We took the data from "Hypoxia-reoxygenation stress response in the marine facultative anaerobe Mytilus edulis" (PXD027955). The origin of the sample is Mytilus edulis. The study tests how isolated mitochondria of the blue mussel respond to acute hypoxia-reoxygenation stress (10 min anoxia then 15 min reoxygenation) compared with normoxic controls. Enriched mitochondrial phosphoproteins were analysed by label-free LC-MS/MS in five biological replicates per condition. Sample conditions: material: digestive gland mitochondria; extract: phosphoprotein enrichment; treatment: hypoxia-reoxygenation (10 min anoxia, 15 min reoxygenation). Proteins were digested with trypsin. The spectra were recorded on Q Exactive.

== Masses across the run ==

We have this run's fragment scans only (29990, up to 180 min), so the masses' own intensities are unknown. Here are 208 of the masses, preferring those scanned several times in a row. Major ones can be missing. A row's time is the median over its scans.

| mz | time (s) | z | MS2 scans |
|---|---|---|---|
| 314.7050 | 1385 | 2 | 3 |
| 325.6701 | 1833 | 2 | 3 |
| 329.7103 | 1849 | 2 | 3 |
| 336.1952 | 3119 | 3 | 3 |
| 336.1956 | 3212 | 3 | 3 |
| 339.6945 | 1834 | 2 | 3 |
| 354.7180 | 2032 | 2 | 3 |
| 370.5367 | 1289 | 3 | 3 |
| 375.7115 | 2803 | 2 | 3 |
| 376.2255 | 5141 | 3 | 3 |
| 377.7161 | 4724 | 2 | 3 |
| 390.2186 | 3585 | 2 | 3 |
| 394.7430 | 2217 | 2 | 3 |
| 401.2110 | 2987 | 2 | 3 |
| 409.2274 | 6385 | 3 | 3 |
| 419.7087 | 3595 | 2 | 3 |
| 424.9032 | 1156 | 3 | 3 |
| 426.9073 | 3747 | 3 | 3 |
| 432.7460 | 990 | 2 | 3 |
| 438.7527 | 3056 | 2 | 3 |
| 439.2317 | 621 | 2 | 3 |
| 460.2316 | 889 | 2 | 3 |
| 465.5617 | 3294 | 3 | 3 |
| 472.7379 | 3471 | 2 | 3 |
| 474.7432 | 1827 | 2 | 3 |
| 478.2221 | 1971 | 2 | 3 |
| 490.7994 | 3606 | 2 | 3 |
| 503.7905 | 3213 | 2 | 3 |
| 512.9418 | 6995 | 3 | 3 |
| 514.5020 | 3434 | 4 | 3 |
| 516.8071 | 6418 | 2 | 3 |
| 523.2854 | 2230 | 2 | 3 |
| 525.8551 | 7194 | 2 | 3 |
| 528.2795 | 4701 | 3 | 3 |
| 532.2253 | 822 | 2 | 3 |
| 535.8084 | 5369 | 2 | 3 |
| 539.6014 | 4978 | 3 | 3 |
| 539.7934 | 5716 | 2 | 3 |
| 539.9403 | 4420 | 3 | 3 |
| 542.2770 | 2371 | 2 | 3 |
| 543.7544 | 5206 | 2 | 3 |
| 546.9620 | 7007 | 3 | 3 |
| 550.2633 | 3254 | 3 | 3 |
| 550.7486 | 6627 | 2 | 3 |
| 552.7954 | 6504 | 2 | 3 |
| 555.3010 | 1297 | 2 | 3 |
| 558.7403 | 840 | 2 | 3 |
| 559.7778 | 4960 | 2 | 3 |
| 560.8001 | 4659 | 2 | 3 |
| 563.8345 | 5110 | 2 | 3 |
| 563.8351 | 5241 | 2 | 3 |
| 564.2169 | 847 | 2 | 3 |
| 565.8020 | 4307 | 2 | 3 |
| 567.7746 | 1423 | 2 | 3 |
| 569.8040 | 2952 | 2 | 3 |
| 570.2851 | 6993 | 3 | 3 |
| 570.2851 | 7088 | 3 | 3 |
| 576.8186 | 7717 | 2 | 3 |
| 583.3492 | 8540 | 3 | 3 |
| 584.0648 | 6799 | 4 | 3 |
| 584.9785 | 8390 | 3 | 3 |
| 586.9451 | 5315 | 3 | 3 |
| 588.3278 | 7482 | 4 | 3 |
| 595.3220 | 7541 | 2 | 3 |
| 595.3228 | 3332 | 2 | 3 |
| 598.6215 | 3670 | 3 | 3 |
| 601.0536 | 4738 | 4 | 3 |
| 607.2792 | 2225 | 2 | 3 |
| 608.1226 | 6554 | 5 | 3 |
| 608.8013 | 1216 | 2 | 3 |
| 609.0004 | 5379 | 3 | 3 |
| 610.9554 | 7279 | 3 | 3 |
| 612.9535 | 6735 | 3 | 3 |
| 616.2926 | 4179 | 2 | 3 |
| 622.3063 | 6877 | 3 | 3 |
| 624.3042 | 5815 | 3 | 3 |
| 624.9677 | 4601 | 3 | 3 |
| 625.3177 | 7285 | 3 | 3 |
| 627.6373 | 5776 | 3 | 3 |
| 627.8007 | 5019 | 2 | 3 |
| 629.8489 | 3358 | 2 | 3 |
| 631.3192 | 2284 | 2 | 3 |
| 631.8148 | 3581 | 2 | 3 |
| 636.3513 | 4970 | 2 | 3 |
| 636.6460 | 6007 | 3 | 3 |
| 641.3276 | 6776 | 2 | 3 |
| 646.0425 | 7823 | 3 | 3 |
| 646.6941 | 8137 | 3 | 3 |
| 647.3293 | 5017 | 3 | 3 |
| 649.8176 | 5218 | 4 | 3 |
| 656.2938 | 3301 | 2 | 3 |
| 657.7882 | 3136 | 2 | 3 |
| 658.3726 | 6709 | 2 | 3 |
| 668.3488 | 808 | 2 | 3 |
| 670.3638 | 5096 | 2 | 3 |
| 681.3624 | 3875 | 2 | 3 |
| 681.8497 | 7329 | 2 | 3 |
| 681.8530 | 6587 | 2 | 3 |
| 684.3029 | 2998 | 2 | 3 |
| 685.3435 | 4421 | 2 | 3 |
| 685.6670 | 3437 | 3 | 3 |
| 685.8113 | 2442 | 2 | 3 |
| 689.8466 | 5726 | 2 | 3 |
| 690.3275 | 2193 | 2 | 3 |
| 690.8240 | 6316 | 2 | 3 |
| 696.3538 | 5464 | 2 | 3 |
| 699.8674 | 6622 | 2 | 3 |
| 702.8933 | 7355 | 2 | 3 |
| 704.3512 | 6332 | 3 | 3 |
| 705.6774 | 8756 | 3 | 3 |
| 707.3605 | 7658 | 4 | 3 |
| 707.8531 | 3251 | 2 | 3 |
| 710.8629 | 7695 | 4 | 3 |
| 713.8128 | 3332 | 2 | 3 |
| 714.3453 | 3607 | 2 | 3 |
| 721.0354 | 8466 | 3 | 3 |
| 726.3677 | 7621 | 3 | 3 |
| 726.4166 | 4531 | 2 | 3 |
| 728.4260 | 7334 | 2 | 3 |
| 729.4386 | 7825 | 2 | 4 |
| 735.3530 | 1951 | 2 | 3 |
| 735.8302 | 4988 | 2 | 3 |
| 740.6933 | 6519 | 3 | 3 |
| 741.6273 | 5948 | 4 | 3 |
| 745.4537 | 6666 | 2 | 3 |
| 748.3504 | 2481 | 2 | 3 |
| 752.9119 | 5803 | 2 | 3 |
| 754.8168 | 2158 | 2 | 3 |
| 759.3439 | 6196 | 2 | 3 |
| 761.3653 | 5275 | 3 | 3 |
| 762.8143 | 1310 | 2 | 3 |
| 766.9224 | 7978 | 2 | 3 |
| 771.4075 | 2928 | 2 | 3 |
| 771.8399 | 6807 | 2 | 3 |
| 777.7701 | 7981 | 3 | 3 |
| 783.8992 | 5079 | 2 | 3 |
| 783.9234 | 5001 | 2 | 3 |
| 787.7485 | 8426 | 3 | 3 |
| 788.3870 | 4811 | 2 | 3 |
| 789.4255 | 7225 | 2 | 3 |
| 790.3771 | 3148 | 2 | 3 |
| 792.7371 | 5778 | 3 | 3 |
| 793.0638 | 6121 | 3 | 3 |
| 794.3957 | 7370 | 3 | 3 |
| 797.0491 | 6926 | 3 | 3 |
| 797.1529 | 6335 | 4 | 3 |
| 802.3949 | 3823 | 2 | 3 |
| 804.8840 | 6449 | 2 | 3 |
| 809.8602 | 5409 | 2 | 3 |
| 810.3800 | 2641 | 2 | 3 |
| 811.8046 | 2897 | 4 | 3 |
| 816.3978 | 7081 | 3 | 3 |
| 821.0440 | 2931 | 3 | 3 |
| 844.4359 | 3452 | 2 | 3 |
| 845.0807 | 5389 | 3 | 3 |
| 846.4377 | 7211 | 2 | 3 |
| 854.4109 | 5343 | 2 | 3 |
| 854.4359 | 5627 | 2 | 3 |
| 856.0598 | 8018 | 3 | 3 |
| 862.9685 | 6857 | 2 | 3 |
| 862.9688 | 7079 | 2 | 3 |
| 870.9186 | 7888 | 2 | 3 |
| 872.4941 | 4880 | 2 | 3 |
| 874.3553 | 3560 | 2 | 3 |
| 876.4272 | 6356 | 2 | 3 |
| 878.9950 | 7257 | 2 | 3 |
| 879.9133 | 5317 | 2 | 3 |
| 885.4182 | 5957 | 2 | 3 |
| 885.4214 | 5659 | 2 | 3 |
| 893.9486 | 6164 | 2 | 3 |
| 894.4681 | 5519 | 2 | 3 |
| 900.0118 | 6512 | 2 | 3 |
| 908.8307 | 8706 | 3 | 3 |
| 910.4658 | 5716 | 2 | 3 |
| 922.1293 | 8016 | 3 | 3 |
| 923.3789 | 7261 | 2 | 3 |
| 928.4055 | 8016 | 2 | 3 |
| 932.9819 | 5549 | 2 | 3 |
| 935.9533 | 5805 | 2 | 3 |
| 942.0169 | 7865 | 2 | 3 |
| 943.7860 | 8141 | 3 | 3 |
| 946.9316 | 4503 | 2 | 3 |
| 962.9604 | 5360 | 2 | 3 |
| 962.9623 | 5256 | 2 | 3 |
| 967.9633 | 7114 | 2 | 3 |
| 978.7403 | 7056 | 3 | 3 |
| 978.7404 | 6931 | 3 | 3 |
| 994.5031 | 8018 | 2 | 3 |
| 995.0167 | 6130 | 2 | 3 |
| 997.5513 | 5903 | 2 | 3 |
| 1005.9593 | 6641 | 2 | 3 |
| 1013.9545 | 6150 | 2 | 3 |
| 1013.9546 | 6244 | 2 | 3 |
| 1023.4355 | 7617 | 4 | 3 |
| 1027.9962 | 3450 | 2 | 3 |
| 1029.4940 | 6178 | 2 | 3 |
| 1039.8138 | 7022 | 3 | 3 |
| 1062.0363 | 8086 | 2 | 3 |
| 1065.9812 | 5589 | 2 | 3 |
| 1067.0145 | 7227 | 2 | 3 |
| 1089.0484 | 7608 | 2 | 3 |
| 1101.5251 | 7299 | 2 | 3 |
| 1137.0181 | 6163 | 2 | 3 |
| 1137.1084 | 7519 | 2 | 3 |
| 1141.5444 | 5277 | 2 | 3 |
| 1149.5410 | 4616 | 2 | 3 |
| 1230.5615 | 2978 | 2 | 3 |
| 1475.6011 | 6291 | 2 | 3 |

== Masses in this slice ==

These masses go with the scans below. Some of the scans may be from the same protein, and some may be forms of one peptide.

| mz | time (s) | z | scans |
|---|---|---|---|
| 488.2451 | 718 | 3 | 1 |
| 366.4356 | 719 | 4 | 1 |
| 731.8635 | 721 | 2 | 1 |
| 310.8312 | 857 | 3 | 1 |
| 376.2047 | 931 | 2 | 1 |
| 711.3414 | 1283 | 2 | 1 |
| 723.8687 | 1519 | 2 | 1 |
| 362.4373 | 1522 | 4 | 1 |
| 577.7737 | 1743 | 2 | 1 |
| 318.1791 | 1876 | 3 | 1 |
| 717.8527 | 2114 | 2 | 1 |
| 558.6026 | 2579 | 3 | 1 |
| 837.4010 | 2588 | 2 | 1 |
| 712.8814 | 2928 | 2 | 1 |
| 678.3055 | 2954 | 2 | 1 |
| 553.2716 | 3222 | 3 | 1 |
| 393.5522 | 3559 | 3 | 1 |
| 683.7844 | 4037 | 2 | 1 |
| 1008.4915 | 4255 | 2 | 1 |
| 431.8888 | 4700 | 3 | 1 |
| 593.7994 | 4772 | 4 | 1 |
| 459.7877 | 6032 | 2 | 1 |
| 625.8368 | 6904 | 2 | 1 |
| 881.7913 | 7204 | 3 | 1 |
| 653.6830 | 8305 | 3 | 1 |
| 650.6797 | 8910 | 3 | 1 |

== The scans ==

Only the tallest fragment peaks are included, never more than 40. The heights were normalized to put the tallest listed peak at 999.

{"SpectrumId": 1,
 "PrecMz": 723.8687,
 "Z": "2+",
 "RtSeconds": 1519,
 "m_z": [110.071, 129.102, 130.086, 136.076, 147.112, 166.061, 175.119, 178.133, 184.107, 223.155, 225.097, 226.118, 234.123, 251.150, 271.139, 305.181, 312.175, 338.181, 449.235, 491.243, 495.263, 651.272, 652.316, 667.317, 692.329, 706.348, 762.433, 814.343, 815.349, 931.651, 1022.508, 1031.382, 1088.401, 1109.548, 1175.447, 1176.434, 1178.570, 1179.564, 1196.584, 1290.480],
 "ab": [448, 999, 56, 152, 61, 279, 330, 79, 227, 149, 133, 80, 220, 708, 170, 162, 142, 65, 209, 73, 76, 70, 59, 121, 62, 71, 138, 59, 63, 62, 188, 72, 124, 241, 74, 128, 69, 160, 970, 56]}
Possible peptides:
#1 LHSSMETLVHHR - 99%
Source protein: Sorting nexin-2 (MEDL_19186, A0A8S3R6G4)
Peak assignments:
- 175.119: y1+
- 312.175: y2+
- 449.235: y3+
- 762.433: y6+
- 1022.508: y8+
- 1109.548: y9+
- 1196.584: y10+
- 667.317: y11++
- 251.150: b2+
- 338.181: b3+
- 1178.570: y10-H2O+
- 1179.564: y10-NH3+
- 223.155: a2+
- 225.097: internal HS
- 110.071: immonium H

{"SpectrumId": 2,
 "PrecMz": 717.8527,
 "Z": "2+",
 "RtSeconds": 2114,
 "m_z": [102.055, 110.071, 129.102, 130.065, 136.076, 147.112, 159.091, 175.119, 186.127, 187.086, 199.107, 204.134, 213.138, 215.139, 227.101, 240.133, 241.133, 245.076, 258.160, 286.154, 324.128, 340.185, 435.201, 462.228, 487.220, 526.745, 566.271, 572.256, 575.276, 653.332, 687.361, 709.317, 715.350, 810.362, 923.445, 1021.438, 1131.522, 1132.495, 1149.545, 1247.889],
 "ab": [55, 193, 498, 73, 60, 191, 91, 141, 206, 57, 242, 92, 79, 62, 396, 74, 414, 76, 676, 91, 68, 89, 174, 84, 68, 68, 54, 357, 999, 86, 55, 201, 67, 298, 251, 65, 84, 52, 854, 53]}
Possible peptides:
#1 WVPEITHHC(+57.02)QK - 99%
Source protein: CDC42 (MEDL_28410, A0A8S3S230)
Peak assignments:
- 147.112: y1+
- 435.201: y3+
- 572.256: y4+
- 709.317: y5+
- 810.362: y6+
- 923.445: y7+
- 462.228: y7++
- 526.745: y8++
- 1149.545: y9+
- 575.276: y9++
- 286.154: b2+
- 129.102: y1-H2O+
- 1131.522: y9-H2O+
- 566.271: y9-H2O++
- 258.160: a2+
- 199.107: internal PE-CO
- 215.139: internal IT
- 227.101: internal PE
- 340.185: internal PEI
- 715.350: internal PEITHH
- 102.055: immonium E
- 110.071: immonium H
- 159.091: immonium W

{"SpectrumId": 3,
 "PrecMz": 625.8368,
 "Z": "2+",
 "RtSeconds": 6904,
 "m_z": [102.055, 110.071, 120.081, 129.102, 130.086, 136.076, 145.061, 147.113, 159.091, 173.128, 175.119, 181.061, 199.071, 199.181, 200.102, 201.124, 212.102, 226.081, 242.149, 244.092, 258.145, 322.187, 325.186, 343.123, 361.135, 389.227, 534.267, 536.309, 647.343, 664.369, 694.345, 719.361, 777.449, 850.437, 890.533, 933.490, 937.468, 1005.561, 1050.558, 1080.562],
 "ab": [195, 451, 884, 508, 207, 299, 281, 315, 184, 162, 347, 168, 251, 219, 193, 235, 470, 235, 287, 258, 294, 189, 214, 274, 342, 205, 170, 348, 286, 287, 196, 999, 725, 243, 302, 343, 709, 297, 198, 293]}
Possible peptides:
#1 SGTDIIQFLEK - 99%
Source protein: Methyltransferase FkbM domain-containing protein (MEDL_21048, A0A8S3RDQ3)
Peak assignments:
- 147.113: y1+
- 536.309: y4+
- 664.369: y5+
- 777.449: y6+
- 389.227: y6++
- 890.533: y7+
- 1005.561: y8+
- 145.061: b2+
- 361.135: b4+
- 129.102: y1-H2O+
- 130.086: y1-NH3+
- 258.145: y2-H2O+
- 647.343: y5-NH3+
- 343.123: b4-H2O+
- 102.055: immonium E
- 120.081: immonium F

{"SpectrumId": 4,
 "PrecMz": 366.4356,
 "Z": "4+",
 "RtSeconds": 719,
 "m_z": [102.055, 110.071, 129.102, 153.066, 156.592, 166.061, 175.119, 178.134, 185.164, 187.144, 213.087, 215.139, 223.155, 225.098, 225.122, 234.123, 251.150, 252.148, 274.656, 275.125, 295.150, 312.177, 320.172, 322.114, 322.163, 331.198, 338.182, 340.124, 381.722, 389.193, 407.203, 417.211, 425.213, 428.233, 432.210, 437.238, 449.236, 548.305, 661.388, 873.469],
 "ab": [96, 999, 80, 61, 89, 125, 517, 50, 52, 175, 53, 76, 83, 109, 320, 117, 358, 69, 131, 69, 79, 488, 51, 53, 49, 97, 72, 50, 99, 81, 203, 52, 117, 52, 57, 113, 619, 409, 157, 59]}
Relative to scan 1, the neutral mass is about 15.99 Da heavier. Shared peaks include that scan's b2+, b3+, y1+, y2+ and y3+.
Possible peptides:
#1 LHSSM(+15.99)ETLVHHR - 99%
Source protein: Sorting nexin-2 (MEDL_19186, A0A8S3R6G4)
Peak assignments:
- 175.119: y1+
- 312.177: y2+
- 156.592: y2++
- 449.236: y3+
- 225.122: y3++
- 548.305: y4+
- 274.656: y4++
- 661.388: y5+
- 331.198: y5++
- 381.722: y6++
- 251.150: b2+
- 338.182: b3+
- 425.213: b4+
- 295.150: y2-NH3+
- 432.210: y3-NH3+
- 873.469: y7-H2O+
- 437.238: y7-H2O++
- 320.172: b3-H2O+
- 407.203: b4-H2O+
- 223.155: a2+
- 187.144: internal TL-CO
- 215.139: internal TL
- 225.098: internal HS
- 275.125: internal HH
- 102.055: immonium E
- 110.071: immonium H

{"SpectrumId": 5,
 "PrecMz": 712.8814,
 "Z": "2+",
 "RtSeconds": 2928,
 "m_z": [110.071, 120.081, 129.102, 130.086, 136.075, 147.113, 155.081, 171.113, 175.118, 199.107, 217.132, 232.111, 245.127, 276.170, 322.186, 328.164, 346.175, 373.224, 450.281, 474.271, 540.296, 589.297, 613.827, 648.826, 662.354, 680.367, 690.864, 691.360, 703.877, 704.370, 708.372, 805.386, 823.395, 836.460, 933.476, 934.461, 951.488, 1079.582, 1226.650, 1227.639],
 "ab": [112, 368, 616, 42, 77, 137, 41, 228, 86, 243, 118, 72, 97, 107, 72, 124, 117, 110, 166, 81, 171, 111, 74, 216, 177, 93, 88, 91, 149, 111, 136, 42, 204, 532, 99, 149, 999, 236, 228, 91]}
Possible peptides:
#1 TPFKN(+0.98)GVTEFRK - 99%
Source protein: MICOS complex subunit (MEDL_54355, A0A8S3UHE8)
Peak assignments:
- 147.113: y1+
- 450.281: y3+
- 680.367: y5+
- 836.460: y7+
- 951.488: y8+
- 1079.582: y9+
- 540.296: y9++
- 1226.650: y10+
- 613.827: y10++
- 662.354: y11++
- 199.107: b2+
- 346.175: b3+
- 474.271: b4+
- 589.297: b5+
- 129.102: y1-H2O+
- 130.086: y1-NH3+
- 933.476: y8-H2O+
- 934.461: y8-NH3+
- 328.164: b3-H2O+
- 171.113: a2+
- 703.877: p-H2O++
- 704.370: p-NH3++
- 217.132: internal PF-CO
- 245.127: internal PF
- 276.170: internal FK
- 373.224: internal PFK
- 120.081: immonium F

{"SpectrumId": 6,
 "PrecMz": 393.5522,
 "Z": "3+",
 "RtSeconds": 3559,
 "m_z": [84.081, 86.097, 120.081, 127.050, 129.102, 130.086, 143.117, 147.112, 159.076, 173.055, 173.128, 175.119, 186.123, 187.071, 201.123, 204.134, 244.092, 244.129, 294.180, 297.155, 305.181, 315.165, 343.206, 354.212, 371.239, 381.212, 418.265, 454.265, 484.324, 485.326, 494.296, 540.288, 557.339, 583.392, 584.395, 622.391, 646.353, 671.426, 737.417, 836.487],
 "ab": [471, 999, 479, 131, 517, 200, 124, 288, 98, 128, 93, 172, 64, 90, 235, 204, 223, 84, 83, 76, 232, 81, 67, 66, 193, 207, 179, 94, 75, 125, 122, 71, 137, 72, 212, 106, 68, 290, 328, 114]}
Possible peptides:
#1 VGDAVDKISFK - 99%
Source protein: Sorting nexin-2 (MEDL_19186, A0A8S3R6G4)
Peak assignments:
- 147.112: y1+
- 294.180: y2+
- 381.212: y3+
- 494.296: y4+
- 622.391: y5+
- 737.417: y6+
- 836.487: y7+
- 454.265: y8++
- 540.288: y10++
- 130.086: y1-NH3+
- 129.102: a2+
- 244.129: a3+
- 159.076: internal DA-CO
- 173.055: internal GD
- 173.128: internal IS-CO
- 187.071: internal DA
- 201.123: internal IS
- 244.092: internal GDA
- 84.081: immonium K-NH3
- 86.097: immonium L/I
- 120.081: immonium F

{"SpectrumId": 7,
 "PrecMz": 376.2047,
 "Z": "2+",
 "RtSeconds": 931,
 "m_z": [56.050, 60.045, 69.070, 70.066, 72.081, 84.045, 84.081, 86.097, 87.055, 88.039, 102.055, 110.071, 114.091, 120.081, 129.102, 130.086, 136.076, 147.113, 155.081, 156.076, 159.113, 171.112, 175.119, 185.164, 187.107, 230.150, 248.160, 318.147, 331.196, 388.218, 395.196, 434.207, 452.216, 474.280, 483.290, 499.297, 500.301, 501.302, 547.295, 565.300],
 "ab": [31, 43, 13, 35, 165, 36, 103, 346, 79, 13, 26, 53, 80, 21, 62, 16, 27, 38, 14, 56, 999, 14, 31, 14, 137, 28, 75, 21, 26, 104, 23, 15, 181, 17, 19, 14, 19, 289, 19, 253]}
Possible peptides:
#1 SVIGM(+15.99)TK - 90%
Source protein: Sorting nexin-2 (MEDL_19186, A0A8S3R6G4)
Peak assignments:
- 147.113: y1+
- 248.160: y2+
- 395.196: y3+
- 452.216: y4+
- 565.300: y5+
- 187.107: b2+
- 129.102: y1-H2O+
- 130.086: y1-NH3+
- 230.150: y2-H2O+
- 331.196: y3-CH4SO+
- 388.218: y4-CH4SO+
- 434.207: y4-H2O+
- 501.302: y5-CH4SO+
- 547.295: y5-H2O+
- 60.045: a1+
- 159.113: a2+
- 171.112: internal IG
- 318.147: internal IGM(+15.99)
- 72.081: immonium V
- 84.081: immonium K-NH3
- 86.097: immonium L/I

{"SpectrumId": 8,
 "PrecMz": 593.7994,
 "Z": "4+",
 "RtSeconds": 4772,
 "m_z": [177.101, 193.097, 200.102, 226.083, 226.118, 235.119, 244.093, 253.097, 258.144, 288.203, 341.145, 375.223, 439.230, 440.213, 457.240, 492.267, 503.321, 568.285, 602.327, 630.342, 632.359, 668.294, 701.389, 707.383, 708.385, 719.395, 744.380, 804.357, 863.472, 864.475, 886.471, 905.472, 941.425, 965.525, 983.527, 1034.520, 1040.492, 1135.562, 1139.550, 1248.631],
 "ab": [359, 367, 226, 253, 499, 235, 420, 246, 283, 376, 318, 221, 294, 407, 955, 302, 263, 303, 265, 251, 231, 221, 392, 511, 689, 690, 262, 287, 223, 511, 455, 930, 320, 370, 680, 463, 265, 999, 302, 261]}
Possible peptides:
#1 NDKVPQAQNEITEWSEKVEK - 90%
Source protein: Sorting nexin-2 (MEDL_19186, A0A8S3R6G4)
Peak assignments:
- 375.223: y3+
- 503.321: y4+
- 632.359: y5+
- 719.395: y6+
- 905.472: y7+
- 1034.520: y8+
- 1135.562: y9+
- 568.285: y9++
- 457.240: b4+
- 258.144: y2-H2O+
- 701.389: y6-H2O+
- 341.145: b3-NH3+
- 439.230: b4-H2O+
- 440.213: b4-NH3+
- 1040.492: b18-NH3++
- 200.102: internal QA
- 226.083: internal NE-H2O
- 226.118: internal PQ
- 244.093: internal NE
- 668.294: internal PQAQNE

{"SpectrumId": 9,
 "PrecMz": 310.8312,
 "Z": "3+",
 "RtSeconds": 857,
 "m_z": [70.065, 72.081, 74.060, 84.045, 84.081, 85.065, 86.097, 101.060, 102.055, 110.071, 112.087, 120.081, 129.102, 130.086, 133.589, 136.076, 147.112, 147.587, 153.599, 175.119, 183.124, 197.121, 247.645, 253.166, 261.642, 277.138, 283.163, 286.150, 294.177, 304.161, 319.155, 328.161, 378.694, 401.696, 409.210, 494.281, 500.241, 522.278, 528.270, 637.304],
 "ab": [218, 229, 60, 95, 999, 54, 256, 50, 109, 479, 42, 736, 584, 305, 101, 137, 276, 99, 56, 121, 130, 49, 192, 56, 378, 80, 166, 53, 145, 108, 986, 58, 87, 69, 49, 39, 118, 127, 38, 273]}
Possible peptides:
#1 HRVEDFK - 99%
Source protein: Sorting nexin-2 (MEDL_19186, A0A8S3R6G4)
Peak assignments:
- 147.112: y1+
- 74.060: y1++
- 294.177: y2+
- 409.210: y3+
- 147.587: b2++
- 197.121: b3++
- 522.278: b4+
- 261.642: b4++
- 637.304: b5+
- 319.155: b5++
- 129.102: y1-H2O+
- 130.086: y1-NH3+
- 277.138: b2-NH3+
- 494.281: a4+
- 72.081: immonium V
- 84.045: immonium E-H2O
- 84.081: immonium K-NH3
- 102.055: immonium E
- 110.071: immonium H
- 112.087: immonium R-NH3
- 120.081: immonium F

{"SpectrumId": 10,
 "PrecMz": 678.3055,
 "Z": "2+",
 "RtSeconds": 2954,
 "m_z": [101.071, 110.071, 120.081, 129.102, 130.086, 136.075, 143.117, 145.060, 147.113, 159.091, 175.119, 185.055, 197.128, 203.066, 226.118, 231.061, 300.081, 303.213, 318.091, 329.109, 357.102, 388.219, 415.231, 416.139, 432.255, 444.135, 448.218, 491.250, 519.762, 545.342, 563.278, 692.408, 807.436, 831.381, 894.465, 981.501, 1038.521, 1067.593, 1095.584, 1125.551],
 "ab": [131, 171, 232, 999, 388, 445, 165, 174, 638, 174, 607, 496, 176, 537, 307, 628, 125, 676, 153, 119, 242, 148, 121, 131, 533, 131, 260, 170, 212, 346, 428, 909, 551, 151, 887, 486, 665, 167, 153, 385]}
Possible peptides:
#1 DDSGSSDFIEKR - 99%
Source protein: Sorting nexin-2 (MEDL_19186, A0A8S3R6G4)
Peak assignments:
- 175.119: y1+
- 303.213: y2+
- 432.255: y3+
- 545.342: y4+
- 692.408: y5+
- 807.436: y6+
- 894.465: y7+
- 981.501: y8+
- 491.250: y8++
- 1038.521: y9+
- 519.762: y9++
- 1125.551: y10+
- 563.278: y10++
- 231.061: b2+
- 318.091: b3+
- 415.231: y3-NH3+
- 300.081: b3-H2O+
- 357.102: b4-H2O+
- 444.135: b5-H2O+
- 203.066: a2+
- 145.060: internal SG
- 120.081: immonium F

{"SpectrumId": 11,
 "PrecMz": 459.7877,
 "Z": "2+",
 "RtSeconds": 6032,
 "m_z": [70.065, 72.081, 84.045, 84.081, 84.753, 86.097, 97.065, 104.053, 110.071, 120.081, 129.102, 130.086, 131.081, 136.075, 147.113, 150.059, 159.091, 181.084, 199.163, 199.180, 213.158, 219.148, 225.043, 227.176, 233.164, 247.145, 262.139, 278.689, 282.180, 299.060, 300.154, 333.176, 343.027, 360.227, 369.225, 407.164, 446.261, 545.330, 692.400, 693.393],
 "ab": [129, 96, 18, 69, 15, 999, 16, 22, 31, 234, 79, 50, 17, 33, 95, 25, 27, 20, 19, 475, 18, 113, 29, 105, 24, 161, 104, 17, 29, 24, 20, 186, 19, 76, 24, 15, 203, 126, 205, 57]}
Possible peptides:
#1 LLFVLADK - 99%
Source protein: HPGDS (MEDL_23777, A0A8S3RTS7)
Peak assignments:
- 147.113: y1+
- 262.139: y2+
- 333.176: y3+
- 446.261: y4+
- 545.330: y5+
- 692.400: y6+
- 227.176: b2+
- 129.102: y1-H2O+
- 130.086: y1-NH3+
- 199.180: a2+
- 213.158: internal VL
- 219.148: internal FV-CO
- 247.145: internal FV
- 300.154: internal LAD
- 360.227: internal LFV
- 72.081: immonium V
- 84.081: immonium K-NH3
- 86.097: immonium L/I
- 120.081: immonium F

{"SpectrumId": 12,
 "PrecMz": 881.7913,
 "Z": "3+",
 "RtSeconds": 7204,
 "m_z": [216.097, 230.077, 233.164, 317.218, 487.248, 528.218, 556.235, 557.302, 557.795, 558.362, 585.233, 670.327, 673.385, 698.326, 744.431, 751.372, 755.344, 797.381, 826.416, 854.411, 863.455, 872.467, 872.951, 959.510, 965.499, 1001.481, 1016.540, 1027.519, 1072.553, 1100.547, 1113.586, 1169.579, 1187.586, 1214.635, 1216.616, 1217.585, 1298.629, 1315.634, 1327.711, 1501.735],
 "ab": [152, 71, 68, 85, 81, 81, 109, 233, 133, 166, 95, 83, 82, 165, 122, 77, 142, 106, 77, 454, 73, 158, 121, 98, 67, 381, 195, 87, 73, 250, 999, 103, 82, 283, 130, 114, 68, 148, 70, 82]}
Possible peptides:
#1 GGFEHGIGVFVSQITPGSQADLQGLK at M+1 - 99%
Source protein: USH1C (MEDL_65980, A0A8S3VCX3)
Peak assignments:
- 317.218: y3+
- 558.362: y5+
- 673.385: y6+
- 744.431: y7+
- 872.467: y8+
- 959.510: y9+
- 1016.540: y10+
- 1113.586: y11+
- 557.302: y11++
- 1214.635: y12+
- 1327.711: y13+
- 528.218: b5+
- 585.233: b6+
- 698.326: b7+
- 755.344: b8+
- 854.411: b9+
- 1001.481: b10+
- 1100.547: b11+
- 1187.586: b12+
- 1315.634: b13+
- 1169.579: b12-H2O+
- 1298.629: b13-NH3+
- 670.327: a7+
- 826.416: a9+
- 1072.553: a11+
- 216.097: internal SQ
- 556.235: internal PGSQAD

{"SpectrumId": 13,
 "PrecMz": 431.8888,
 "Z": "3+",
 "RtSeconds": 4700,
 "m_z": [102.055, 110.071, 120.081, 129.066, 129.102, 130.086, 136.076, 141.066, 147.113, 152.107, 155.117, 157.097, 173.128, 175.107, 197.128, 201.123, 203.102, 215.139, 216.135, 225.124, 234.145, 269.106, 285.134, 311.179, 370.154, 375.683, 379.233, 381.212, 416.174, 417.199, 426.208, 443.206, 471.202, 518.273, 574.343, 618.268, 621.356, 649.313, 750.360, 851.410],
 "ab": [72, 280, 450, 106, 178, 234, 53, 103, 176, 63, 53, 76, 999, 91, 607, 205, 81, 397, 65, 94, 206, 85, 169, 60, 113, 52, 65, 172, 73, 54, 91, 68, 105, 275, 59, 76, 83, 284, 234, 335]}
Possible peptides:
#1 ELSLTTMHFSK - 99%
Source protein: Sorting nexin-2 (MEDL_19186, A0A8S3R6G4)
Peak assignments:
- 147.113: y1+
- 234.145: y2+
- 381.212: y3+
- 518.273: y4+
- 649.313: y5+
- 750.360: y6+
- 375.683: y6++
- 851.410: y7+
- 426.208: y7++
- 129.102: y1-H2O+
- 130.086: y1-NH3+
- 216.135: y2-H2O+
- 417.199: y7-H2O++
- 225.124: b2-H2O+
- 102.055: a1+
- 215.139: a2+
- 173.128: internal LS-CO
- 175.107: internal TT-CO
- 201.123: internal LS
- 203.102: internal TT
- 269.106: internal MH
- 285.134: internal HF
- 370.154: internal TMH
- 416.174: internal MHF
- 471.202: internal TTMH
- 110.071: immonium H
- 120.081: immonium F

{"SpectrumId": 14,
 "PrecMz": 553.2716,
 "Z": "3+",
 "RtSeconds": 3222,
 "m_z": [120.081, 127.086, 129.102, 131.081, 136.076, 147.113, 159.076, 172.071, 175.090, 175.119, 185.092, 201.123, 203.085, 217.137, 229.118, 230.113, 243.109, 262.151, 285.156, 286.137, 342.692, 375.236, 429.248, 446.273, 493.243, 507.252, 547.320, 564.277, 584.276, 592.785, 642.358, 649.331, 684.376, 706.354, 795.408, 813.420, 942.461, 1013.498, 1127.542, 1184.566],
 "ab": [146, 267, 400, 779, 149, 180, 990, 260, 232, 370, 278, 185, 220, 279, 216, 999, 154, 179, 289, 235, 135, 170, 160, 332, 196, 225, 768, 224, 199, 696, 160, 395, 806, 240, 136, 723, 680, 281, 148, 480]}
Possible peptides:
#1 SAAMLGNAEEHTALSR - 99%
Source protein: Sorting nexin-2 (MEDL_19186, A0A8S3R6G4)
Peak assignments:
- 175.119: y1+
- 262.151: y2+
- 375.236: y3+
- 446.273: y4+
- 547.320: y5+
- 684.376: y6+
- 342.692: y6++
- 813.420: y7+
- 942.461: y8+
- 1013.498: y9+
- 507.252: y9++
- 1127.542: y10+
- 564.277: y10++
- 1184.566: y11+
- 592.785: y11++
- 649.331: y12++
- 159.076: b2+
- 230.113: b3+
- 429.248: y4-NH3+
- 795.408: y7-H2O+
- 584.276: y11-NH3++
- 131.081: a2+
- 172.071: internal GN
- 175.090: internal AM-CO
- 201.123: internal LS
- 203.085: internal AM
- 243.109: internal GNA
- 285.156: internal LGN

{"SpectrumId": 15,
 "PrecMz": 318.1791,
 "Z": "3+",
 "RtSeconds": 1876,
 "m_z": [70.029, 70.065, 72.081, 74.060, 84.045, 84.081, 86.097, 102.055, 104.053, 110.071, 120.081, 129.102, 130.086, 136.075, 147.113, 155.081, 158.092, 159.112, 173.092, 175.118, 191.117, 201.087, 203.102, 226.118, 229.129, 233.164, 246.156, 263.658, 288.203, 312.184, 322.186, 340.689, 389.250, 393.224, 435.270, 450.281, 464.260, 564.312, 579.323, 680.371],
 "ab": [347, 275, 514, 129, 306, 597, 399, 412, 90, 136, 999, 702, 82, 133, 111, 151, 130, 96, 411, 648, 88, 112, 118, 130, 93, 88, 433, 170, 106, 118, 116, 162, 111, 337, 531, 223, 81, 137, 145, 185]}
Possible peptides:
#1 NGVTEFRK at M+2 - 45%
Source protein: MICOS complex subunit (MEDL_54355, A0A8S3UHE8), if the peptide is right
Peak assignments:
- 147.113: y1+
- 74.060: y1++
- 450.281: y3+
- 579.323: y4+
- 680.371: y5+
- 340.689: y5++
- 129.102: y1-H2O+
- 130.086: y1-NH3+
- 72.081: immonium V
- 84.045: immonium E-H2O
- 84.081: immonium K-NH3
- 102.055: immonium E
- 120.081: immonium F

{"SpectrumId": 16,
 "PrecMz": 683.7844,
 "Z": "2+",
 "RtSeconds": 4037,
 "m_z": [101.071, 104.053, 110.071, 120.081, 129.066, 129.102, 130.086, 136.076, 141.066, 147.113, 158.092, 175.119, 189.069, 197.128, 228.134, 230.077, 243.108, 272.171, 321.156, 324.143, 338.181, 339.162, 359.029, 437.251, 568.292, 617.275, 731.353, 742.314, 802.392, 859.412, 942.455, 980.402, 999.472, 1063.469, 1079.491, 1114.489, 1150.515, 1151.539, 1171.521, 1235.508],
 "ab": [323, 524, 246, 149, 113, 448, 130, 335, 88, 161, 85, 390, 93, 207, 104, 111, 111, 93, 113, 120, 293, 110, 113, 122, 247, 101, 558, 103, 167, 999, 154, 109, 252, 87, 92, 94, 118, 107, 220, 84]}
Possible peptides:
#1 MGDGM(+15.99)GAYMVYR - 99%
Source protein: Sorting nexin-2 (MEDL_19186, A0A8S3R6G4)
Peak assignments:
- 175.119: y1+
- 338.181: y2+
- 437.251: y3+
- 568.292: y4+
- 731.353: y5+
- 802.392: y6+
- 859.412: y7+
- 1063.469: y9+
- 1235.508: y11+
- 189.069: b2+
- 158.092: y1-NH3+
- 321.156: y2-NH3+
- 942.455: y8-CH4SO+
- 999.472: y9-CH4SO+
- 1171.521: y11-CH4SO+
- 101.071: internal GA-CO
- 129.066: internal GA
- 230.077: internal GDG
- 104.053: immonium M
- 136.076: immonium Y

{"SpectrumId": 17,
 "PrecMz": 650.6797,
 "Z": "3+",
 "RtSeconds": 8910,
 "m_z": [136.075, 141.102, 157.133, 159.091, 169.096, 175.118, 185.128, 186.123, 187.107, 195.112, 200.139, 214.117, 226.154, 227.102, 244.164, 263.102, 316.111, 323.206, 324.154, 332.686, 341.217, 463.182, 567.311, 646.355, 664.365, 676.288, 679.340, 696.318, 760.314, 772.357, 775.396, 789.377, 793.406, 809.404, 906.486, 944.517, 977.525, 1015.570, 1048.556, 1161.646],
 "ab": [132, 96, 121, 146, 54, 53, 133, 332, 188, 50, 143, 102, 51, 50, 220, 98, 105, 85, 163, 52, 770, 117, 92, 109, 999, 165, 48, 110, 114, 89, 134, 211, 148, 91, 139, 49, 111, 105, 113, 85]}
Possible peptides:
#1 NVFDEAILAALEPPEPPK - 99%
Source protein: CDC42 (MEDL_28410, A0A8S3S230)
Peak assignments:
- 244.164: y2+
- 341.217: y3+
- 567.311: y5+
- 664.365: y6+
- 332.686: y6++
- 793.406: y7+
- 906.486: y8+
- 977.525: y9+
- 1048.556: y10+
- 1161.646: y11+
- 214.117: b2+
- 676.288: b6+
- 789.377: b7+
- 226.154: y2-H2O+
- 323.206: y3-H2O+
- 646.355: y6-H2O+
- 775.396: y7-H2O+
- 772.357: b7-NH3+
- 186.123: a2+
- 157.133: internal AI-CO
- 185.128: internal AI
- 195.112: internal PP
- 227.102: internal EP
- 263.102: internal FD
- 316.111: internal DEA
- 324.154: internal EPP
- 463.182: internal FDEA

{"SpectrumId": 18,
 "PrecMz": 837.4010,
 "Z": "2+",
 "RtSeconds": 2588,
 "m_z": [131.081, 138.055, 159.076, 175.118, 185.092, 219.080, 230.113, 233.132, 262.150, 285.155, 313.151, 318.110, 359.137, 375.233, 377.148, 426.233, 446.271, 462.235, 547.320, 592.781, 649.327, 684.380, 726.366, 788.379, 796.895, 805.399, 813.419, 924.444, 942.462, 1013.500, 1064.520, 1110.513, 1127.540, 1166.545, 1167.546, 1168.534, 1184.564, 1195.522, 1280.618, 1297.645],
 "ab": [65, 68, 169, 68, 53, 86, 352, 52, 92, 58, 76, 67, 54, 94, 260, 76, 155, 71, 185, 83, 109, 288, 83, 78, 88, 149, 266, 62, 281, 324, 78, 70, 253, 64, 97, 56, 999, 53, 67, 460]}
Compared with scan 14, this peptide measures about 15.99 Da heavier. The peaks in common include scan 14's y6+, y7+, y8+, y9+, y10+, y11+, y11++ and y12++.
Possible peptides:
#1 SAAM(+15.99)LGNAEEHTALSR - 99%
Source protein: Sorting nexin-2 (MEDL_19186, A0A8S3R6G4)
Peak assignments:
- 175.118: y1+
- 262.150: y2+
- 375.233: y3+
- 446.271: y4+
- 547.320: y5+
- 684.380: y6+
- 813.419: y7+
- 942.462: y8+
- 1013.500: y9+
- 1127.540: y10+
- 1184.564: y11+
- 592.781: y11++
- 1297.645: y12+
- 649.327: y12++
- 159.076: b2+
- 230.113: b3+
- 377.148: b4+
- 924.444: y8-H2O+
- 1110.513: y10-NH3+
- 1166.545: y11-H2O+
- 1167.546: y11-NH3+
- 1280.618: y12-NH3+
- 313.151: b4-CH4SO+
- 359.137: b4-H2O+
- 426.233: b5-CH4SO+
- 131.081: a2+
- 805.399: p-CH4SO++
- 219.080: internal AM(+15.99)
- 285.155: internal LGN

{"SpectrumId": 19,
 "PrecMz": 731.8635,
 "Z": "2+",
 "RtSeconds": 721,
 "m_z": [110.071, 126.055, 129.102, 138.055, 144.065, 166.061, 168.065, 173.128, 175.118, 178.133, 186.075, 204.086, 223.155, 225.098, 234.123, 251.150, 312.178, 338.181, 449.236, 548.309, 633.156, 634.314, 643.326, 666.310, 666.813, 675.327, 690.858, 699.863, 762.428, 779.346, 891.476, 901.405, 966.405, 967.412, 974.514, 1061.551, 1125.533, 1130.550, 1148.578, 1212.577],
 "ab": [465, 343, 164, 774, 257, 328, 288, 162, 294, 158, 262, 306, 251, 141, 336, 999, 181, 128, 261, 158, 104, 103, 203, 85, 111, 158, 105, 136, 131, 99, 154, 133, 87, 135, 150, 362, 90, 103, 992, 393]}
Same neutral mass as scan 4, at another charge and at about the same time. The peaks in common include scan 4's b2+, b3+, y1+, y2+, y3+ and y4+.
Possible peptides:
#1 LHSSM(+15.99)ETLVHHR - 99%
Source protein: Sorting nexin-2 (MEDL_19186, A0A8S3R6G4)
Peak assignments:
- 175.118: y1+
- 312.178: y2+
- 449.236: y3+
- 548.309: y4+
- 762.428: y6+
- 891.476: y7+
- 1125.533: y9+
- 1212.577: y10+
- 675.327: y11++
- 251.150: b2+
- 338.181: b3+
- 974.514: y8-CH4SO+
- 1061.551: y9-CH4SO+
- 1148.578: y10-CH4SO+
- 643.326: y11-CH4SO++
- 666.310: y11-H2O++
- 666.813: y11-NH3++
- 223.155: a2+
- 699.863: p-CH4SO++
- 110.071: immonium H

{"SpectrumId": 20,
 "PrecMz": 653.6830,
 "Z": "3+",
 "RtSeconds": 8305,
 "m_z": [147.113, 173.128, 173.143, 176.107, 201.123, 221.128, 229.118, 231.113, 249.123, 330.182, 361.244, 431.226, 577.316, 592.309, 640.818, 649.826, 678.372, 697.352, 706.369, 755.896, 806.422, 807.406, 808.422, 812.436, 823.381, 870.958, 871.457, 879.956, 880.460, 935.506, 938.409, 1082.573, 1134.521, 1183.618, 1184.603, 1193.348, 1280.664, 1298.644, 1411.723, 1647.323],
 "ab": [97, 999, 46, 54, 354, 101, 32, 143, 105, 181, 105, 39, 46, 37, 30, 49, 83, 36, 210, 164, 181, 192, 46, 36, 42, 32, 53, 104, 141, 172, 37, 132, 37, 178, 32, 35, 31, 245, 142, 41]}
Possible peptides:
#1 SLFTVLDTFKETTDTIK - 99%
Source protein: MICOS complex subunit (MEDL_54355, A0A8S3UHE8)
Peak assignments:
- 147.113: y1+
- 361.244: y3+
- 577.316: y5+
- 678.372: y6+
- 807.406: y7+
- 935.506: y8+
- 1082.573: y9+
- 1183.618: y10+
- 592.309: y10++
- 1298.644: y11+
- 649.826: y11++
- 1411.723: y12+
- 706.369: y12++
- 755.896: y13++
- 806.422: y14++
- 879.956: y15++
- 201.123: b2+
- 640.818: y11-H2O++
- 697.352: y12-H2O++
- 870.958: y15-H2O++
- 871.457: y15-NH3++
- 330.182: b3-H2O+
- 431.226: b4-H2O+
- 173.128: a2+
- 221.128: internal FT-CO
- 229.118: internal LD
- 231.113: internal FT-H2O
- 249.123: internal FT
- 880.460: y15++ isotope

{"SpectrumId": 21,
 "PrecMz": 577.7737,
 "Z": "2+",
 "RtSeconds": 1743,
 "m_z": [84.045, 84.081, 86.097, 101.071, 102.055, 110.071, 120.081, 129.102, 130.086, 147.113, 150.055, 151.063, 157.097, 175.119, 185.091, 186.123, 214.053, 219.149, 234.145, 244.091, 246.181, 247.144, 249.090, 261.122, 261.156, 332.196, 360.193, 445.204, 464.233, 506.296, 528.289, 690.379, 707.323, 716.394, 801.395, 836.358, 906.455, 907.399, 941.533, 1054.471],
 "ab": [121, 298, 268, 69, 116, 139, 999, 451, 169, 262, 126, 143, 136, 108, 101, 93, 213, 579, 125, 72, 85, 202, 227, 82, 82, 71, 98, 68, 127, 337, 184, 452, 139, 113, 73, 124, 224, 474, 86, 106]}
Possible peptides:
#1 VFAENETESK at M+1 - 99%
Source protein: MICOS complex subunit (MEDL_54355, A0A8S3UHE8)
Peak assignments:
- 147.113: y1+
- 234.145: y2+
- 464.233: y4+
- 707.323: y6+
- 836.358: y7+
- 907.399: y8+
- 1054.471: y9+
- 247.144: b2+
- 129.102: y1-H2O+
- 130.086: y1-NH3+
- 445.204: y8-H2O++
- 219.149: a2+
- 244.091: internal EN
- 84.045: immonium E-H2O
- 84.081: immonium K-NH3
- 102.055: immonium E
- 120.081: immonium F

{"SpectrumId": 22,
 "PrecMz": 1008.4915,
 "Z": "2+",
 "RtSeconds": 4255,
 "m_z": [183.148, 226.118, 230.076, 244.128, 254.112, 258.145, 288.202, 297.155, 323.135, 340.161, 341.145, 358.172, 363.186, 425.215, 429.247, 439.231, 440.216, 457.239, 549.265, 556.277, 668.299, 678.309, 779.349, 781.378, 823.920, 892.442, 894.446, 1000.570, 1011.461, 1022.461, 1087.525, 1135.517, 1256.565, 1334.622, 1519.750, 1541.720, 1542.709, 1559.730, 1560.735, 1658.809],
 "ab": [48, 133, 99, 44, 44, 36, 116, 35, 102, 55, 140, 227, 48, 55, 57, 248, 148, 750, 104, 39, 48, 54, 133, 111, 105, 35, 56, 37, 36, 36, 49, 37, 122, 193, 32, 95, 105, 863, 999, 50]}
Relative to scan 8, this peptide measures about 356.20 Da lighter. Recurring here: that scan's b4+. Moved by the same mass: scan 8's y6+ to 363.186 (y3+ here), y7+ to 549.265 (y4+ here), y8+ to 678.309 (y5+ here), y9+ to 779.349 (y6+ here).
Possible peptides:
#1 NDKVPQAQNEITEWSEK - 99%
Source protein: Sorting nexin-2 (MEDL_19186, A0A8S3R6G4)
Peak assignments:
- 363.186: y3+
- 549.265: y4+
- 678.309: y5+
- 779.349: y6+
- 892.442: y7+
- 1135.517: y9+
- 1334.622: y11+
- 1559.730: y13+
- 1658.809: y14+
- 230.076: b2+
- 358.172: b3+
- 457.239: b4+
- 258.145: y2-H2O+
- 1541.720: y13-H2O+
- 1542.709: y13-NH3+
- 340.161: b3-H2O+
- 341.145: b3-NH3+
- 439.231: b4-H2O+
- 440.216: b4-NH3+
- 429.247: a4+
- 226.118: internal PQ
- 244.128: internal DK
- 297.155: internal PQA
- 425.215: internal PQAQ
- 668.299: internal PQAQNE
- 1560.735: y13+ isotope

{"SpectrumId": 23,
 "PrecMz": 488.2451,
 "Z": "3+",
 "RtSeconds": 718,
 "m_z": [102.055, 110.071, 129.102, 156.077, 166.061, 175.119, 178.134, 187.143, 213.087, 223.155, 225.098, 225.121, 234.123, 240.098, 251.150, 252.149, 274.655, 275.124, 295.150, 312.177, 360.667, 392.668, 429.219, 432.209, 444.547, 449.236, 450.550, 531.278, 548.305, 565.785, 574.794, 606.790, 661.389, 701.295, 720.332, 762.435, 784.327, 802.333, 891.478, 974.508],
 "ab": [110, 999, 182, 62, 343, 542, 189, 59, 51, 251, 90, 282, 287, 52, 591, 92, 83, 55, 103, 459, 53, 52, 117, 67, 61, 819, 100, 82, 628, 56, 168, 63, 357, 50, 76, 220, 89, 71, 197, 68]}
The same neutral mass as scan 4, at another charge and at about the same time. Shared peaks include scan 4's b2+, y1+, y2+, y3+, y3++, y4+, y4++ and y5+.
Possible peptides:
#1 LHSSM(+15.99)ETLVHHR - 99%
Source protein: Sorting nexin-2 (MEDL_19186, A0A8S3R6G4)
Peak assignments:
- 175.119: y1+
- 312.177: y2+
- 449.236: y3+
- 225.121: y3++
- 548.305: y4+
- 274.655: y4++
- 661.389: y5+
- 762.435: y6+
- 891.478: y7+
- 606.790: y10++
- 450.550: y11+++
- 251.150: b2+
- 701.295: b6+
- 802.333: b7+
- 295.150: y2-NH3+
- 432.209: y3-NH3+
- 531.278: y4-NH3+
- 574.794: y10-CH4SO++
- 784.327: b7-H2O+
- 392.668: b7-H2O++
- 223.155: a2+
- 225.098: internal HS
- 275.124: internal HH
- 102.055: immonium E
- 110.071: immonium H

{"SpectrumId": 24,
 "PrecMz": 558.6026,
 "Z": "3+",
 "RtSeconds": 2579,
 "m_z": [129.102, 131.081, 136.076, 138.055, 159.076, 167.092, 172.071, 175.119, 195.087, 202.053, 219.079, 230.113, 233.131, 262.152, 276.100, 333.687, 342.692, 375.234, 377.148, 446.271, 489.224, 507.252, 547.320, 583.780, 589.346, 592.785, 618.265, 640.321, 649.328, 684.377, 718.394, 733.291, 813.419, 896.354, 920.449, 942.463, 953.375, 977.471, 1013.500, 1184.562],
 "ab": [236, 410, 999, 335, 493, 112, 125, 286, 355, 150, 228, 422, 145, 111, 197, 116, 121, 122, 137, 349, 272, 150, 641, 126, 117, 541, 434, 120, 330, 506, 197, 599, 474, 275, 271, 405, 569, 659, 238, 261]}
Same neutral mass as scan 18, at another charge and at about the same time. Shared peaks include that scan's y5+, y6+, y7+, y8+, y9+, y11+, y11++ and y12++.
Possible peptides:
#1 SAAM(+15.99)LGNAEEHTALSR - 99%
Source protein: Sorting nexin-2 (MEDL_19186, A0A8S3R6G4)
Peak assignments:
- 175.119: y1+
- 262.152: y2+
- 375.234: y3+
- 446.271: y4+
- 547.320: y5+
- 684.377: y6+
- 342.692: y6++
- 813.419: y7+
- 942.463: y8+
- 1013.500: y9+
- 507.252: y9++
- 1184.562: y11+
- 592.785: y11++
- 649.328: y12++
- 159.076: b2+
- 230.113: b3+
- 377.148: b4+
- 333.687: y6-H2O++
- 583.780: y11-H2O++
- 640.321: y12-H2O++
- 131.081: a2+
- 172.071: internal GN
- 219.079: internal AM(+15.99)

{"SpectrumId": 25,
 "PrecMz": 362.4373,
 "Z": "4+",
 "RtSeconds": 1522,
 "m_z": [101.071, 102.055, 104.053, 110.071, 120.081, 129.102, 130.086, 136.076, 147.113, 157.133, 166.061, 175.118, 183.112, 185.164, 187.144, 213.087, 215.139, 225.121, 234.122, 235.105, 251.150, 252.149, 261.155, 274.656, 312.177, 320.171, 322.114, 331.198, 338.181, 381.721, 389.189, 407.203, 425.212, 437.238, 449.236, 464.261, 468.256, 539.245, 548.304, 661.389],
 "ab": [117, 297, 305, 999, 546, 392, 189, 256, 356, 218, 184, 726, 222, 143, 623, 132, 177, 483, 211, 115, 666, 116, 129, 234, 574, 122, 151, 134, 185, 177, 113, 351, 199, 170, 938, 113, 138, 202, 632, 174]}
The same neutral mass as scan 1, in a different charge state and at about the same time. Shared peaks include scan 1's b2+, b3+, y1+, y2+ and y3+.
Possible peptides:
#1 LHSSMETLVHHR - 99%
Source protein: Sorting nexin-2 (MEDL_19186, A0A8S3R6G4)
Peak assignments:
- 175.118: y1+
- 312.177: y2+
- 449.236: y3+
- 225.121: y3++
- 548.304: y4+
- 274.656: y4++
- 661.389: y5+
- 331.198: y5++
- 381.721: y6++
- 251.150: b2+
- 338.181: b3+
- 425.212: b4+
- 437.238: y7-H2O++
- 320.171: b3-H2O+
- 407.203: b4-H2O+
- 187.144: internal TL-CO
- 215.139: internal TL
- 102.055: immonium E
- 104.053: immonium M
- 110.071: immonium H

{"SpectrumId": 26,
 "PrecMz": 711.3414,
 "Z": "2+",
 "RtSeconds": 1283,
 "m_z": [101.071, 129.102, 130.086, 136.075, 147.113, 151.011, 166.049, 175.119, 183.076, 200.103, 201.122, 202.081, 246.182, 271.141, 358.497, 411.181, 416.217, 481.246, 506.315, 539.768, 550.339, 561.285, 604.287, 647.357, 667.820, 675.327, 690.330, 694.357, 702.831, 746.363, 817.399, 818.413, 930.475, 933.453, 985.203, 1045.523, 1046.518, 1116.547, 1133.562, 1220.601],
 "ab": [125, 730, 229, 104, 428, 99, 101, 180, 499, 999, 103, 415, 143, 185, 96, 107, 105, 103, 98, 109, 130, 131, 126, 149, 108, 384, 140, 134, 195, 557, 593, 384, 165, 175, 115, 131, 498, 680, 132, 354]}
Possible peptides:
#1 SNSSLDKEGEEVK - 99%
Source protein: USH1C (MEDL_65980, A0A8S3VCX3)
Peak assignments:
- 147.113: y1+
- 246.182: y2+
- 561.285: y5+
- 690.330: y6+
- 818.413: y7+
- 933.453: y8+
- 1046.518: y9+
- 1133.562: y10+
- 1220.601: y11+
- 667.820: y12++
- 202.081: b2+
- 129.102: y1-H2O+
- 130.086: y1-NH3+
- 1116.547: y10-NH3+
- 702.831: p-NH3++

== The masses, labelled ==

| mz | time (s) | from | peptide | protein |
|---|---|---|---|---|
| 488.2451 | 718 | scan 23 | LHSSM(+15.99)ETLVHHR | Sorting nexin-2 (A0A8S3R6G4) |
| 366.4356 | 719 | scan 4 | LHSSM(+15.99)ETLVHHR | Sorting nexin-2 (A0A8S3R6G4) |
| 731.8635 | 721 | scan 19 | LHSSM(+15.99)ETLVHHR | Sorting nexin-2 (A0A8S3R6G4) |
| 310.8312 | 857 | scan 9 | HRVEDFK | Sorting nexin-2 (A0A8S3R6G4) |
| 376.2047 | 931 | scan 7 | SVIGM(+15.99)TK | Sorting nexin-2 (A0A8S3R6G4) |
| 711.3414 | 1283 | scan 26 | SNSSLDKEGEEVK | USH1C (A0A8S3VCX3) |
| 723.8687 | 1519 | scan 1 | LHSSMETLVHHR | Sorting nexin-2 (A0A8S3R6G4) |
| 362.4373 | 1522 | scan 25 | LHSSMETLVHHR | Sorting nexin-2 (A0A8S3R6G4) |
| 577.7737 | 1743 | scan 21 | VFAENETESK at M+1 | MICOS complex subunit (A0A8S3UHE8) |
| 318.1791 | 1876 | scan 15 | NGVTEFRK at M+2 (only a guess) | MICOS complex subunit (A0A8S3UHE8), if the peptide is right |
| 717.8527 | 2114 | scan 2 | WVPEITHHC(+57.02)QK | CDC42 (A0A8S3S230) |
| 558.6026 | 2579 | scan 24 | SAAM(+15.99)LGNAEEHTALSR | Sorting nexin-2 (A0A8S3R6G4) |
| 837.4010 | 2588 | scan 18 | SAAM(+15.99)LGNAEEHTALSR | Sorting nexin-2 (A0A8S3R6G4) |
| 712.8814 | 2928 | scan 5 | TPFKN(+0.98)GVTEFRK | MICOS complex subunit (A0A8S3UHE8) |
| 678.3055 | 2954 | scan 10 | DDSGSSDFIEKR | Sorting nexin-2 (A0A8S3R6G4) |
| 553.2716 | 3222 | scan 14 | SAAMLGNAEEHTALSR | Sorting nexin-2 (A0A8S3R6G4) |
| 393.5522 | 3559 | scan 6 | VGDAVDKISFK | Sorting nexin-2 (A0A8S3R6G4) |
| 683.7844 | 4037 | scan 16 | MGDGM(+15.99)GAYMVYR | Sorting nexin-2 (A0A8S3R6G4) |
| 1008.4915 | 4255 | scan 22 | NDKVPQAQNEITEWSEK | Sorting nexin-2 (A0A8S3R6G4) |
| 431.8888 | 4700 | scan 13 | ELSLTTMHFSK | Sorting nexin-2 (A0A8S3R6G4) |
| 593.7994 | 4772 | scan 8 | NDKVPQAQNEITEWSEKVEK | Sorting nexin-2 (A0A8S3R6G4) |
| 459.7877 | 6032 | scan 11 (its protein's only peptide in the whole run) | LLFVLADK | HPGDS (A0A8S3RTS7) (rests on one peptide) |
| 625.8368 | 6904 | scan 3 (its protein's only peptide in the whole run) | SGTDIIQFLEK | Methyltransferase FkbM domain-containing protein (A0A8S3RDQ3) (rests on one peptide) |
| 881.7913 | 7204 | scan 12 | GGFEHGIGVFVSQITPGSQADLQGLK at M+1 | USH1C (A0A8S3VCX3) |
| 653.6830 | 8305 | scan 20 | SLFTVLDTFKETTDTIK | MICOS complex subunit (A0A8S3UHE8) |
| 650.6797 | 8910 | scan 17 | NVFDEAILAALEPPEPPK | CDC42 (A0A8S3S230) |

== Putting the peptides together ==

- Scans 1, 4, 6, 7, 8, 9, 10, 13, 14, 16, 18, 19, 22, 23, 24 and 25: 10 peptides of Sorting nexin-2 (MEDL_19186, A0A8S3R6G4). These scans cover residues 124-135, 184-190, 196-207, 261-271, 296-307, 309-335, 413-432 and 454-460 of its 492 residues.
- Scans 2 and 17: 2 peptides of CDC42 (MEDL_28410, A0A8S3S230). These scans cover residues 542-552 and 612-629 of its 636 residues.
- Scans 5, 20 and 21: 3 peptides of MICOS complex subunit (MEDL_54355, A0A8S3UHE8). These scans cover residues 2-11 and 38-66 of its 575 residues. Scan 15 may belong here too.
- Scans 12 and 26: 2 peptides of USH1C (MEDL_65980, A0A8S3VCX3). These scans cover residues 47-72 and 145-157 of its 310 residues.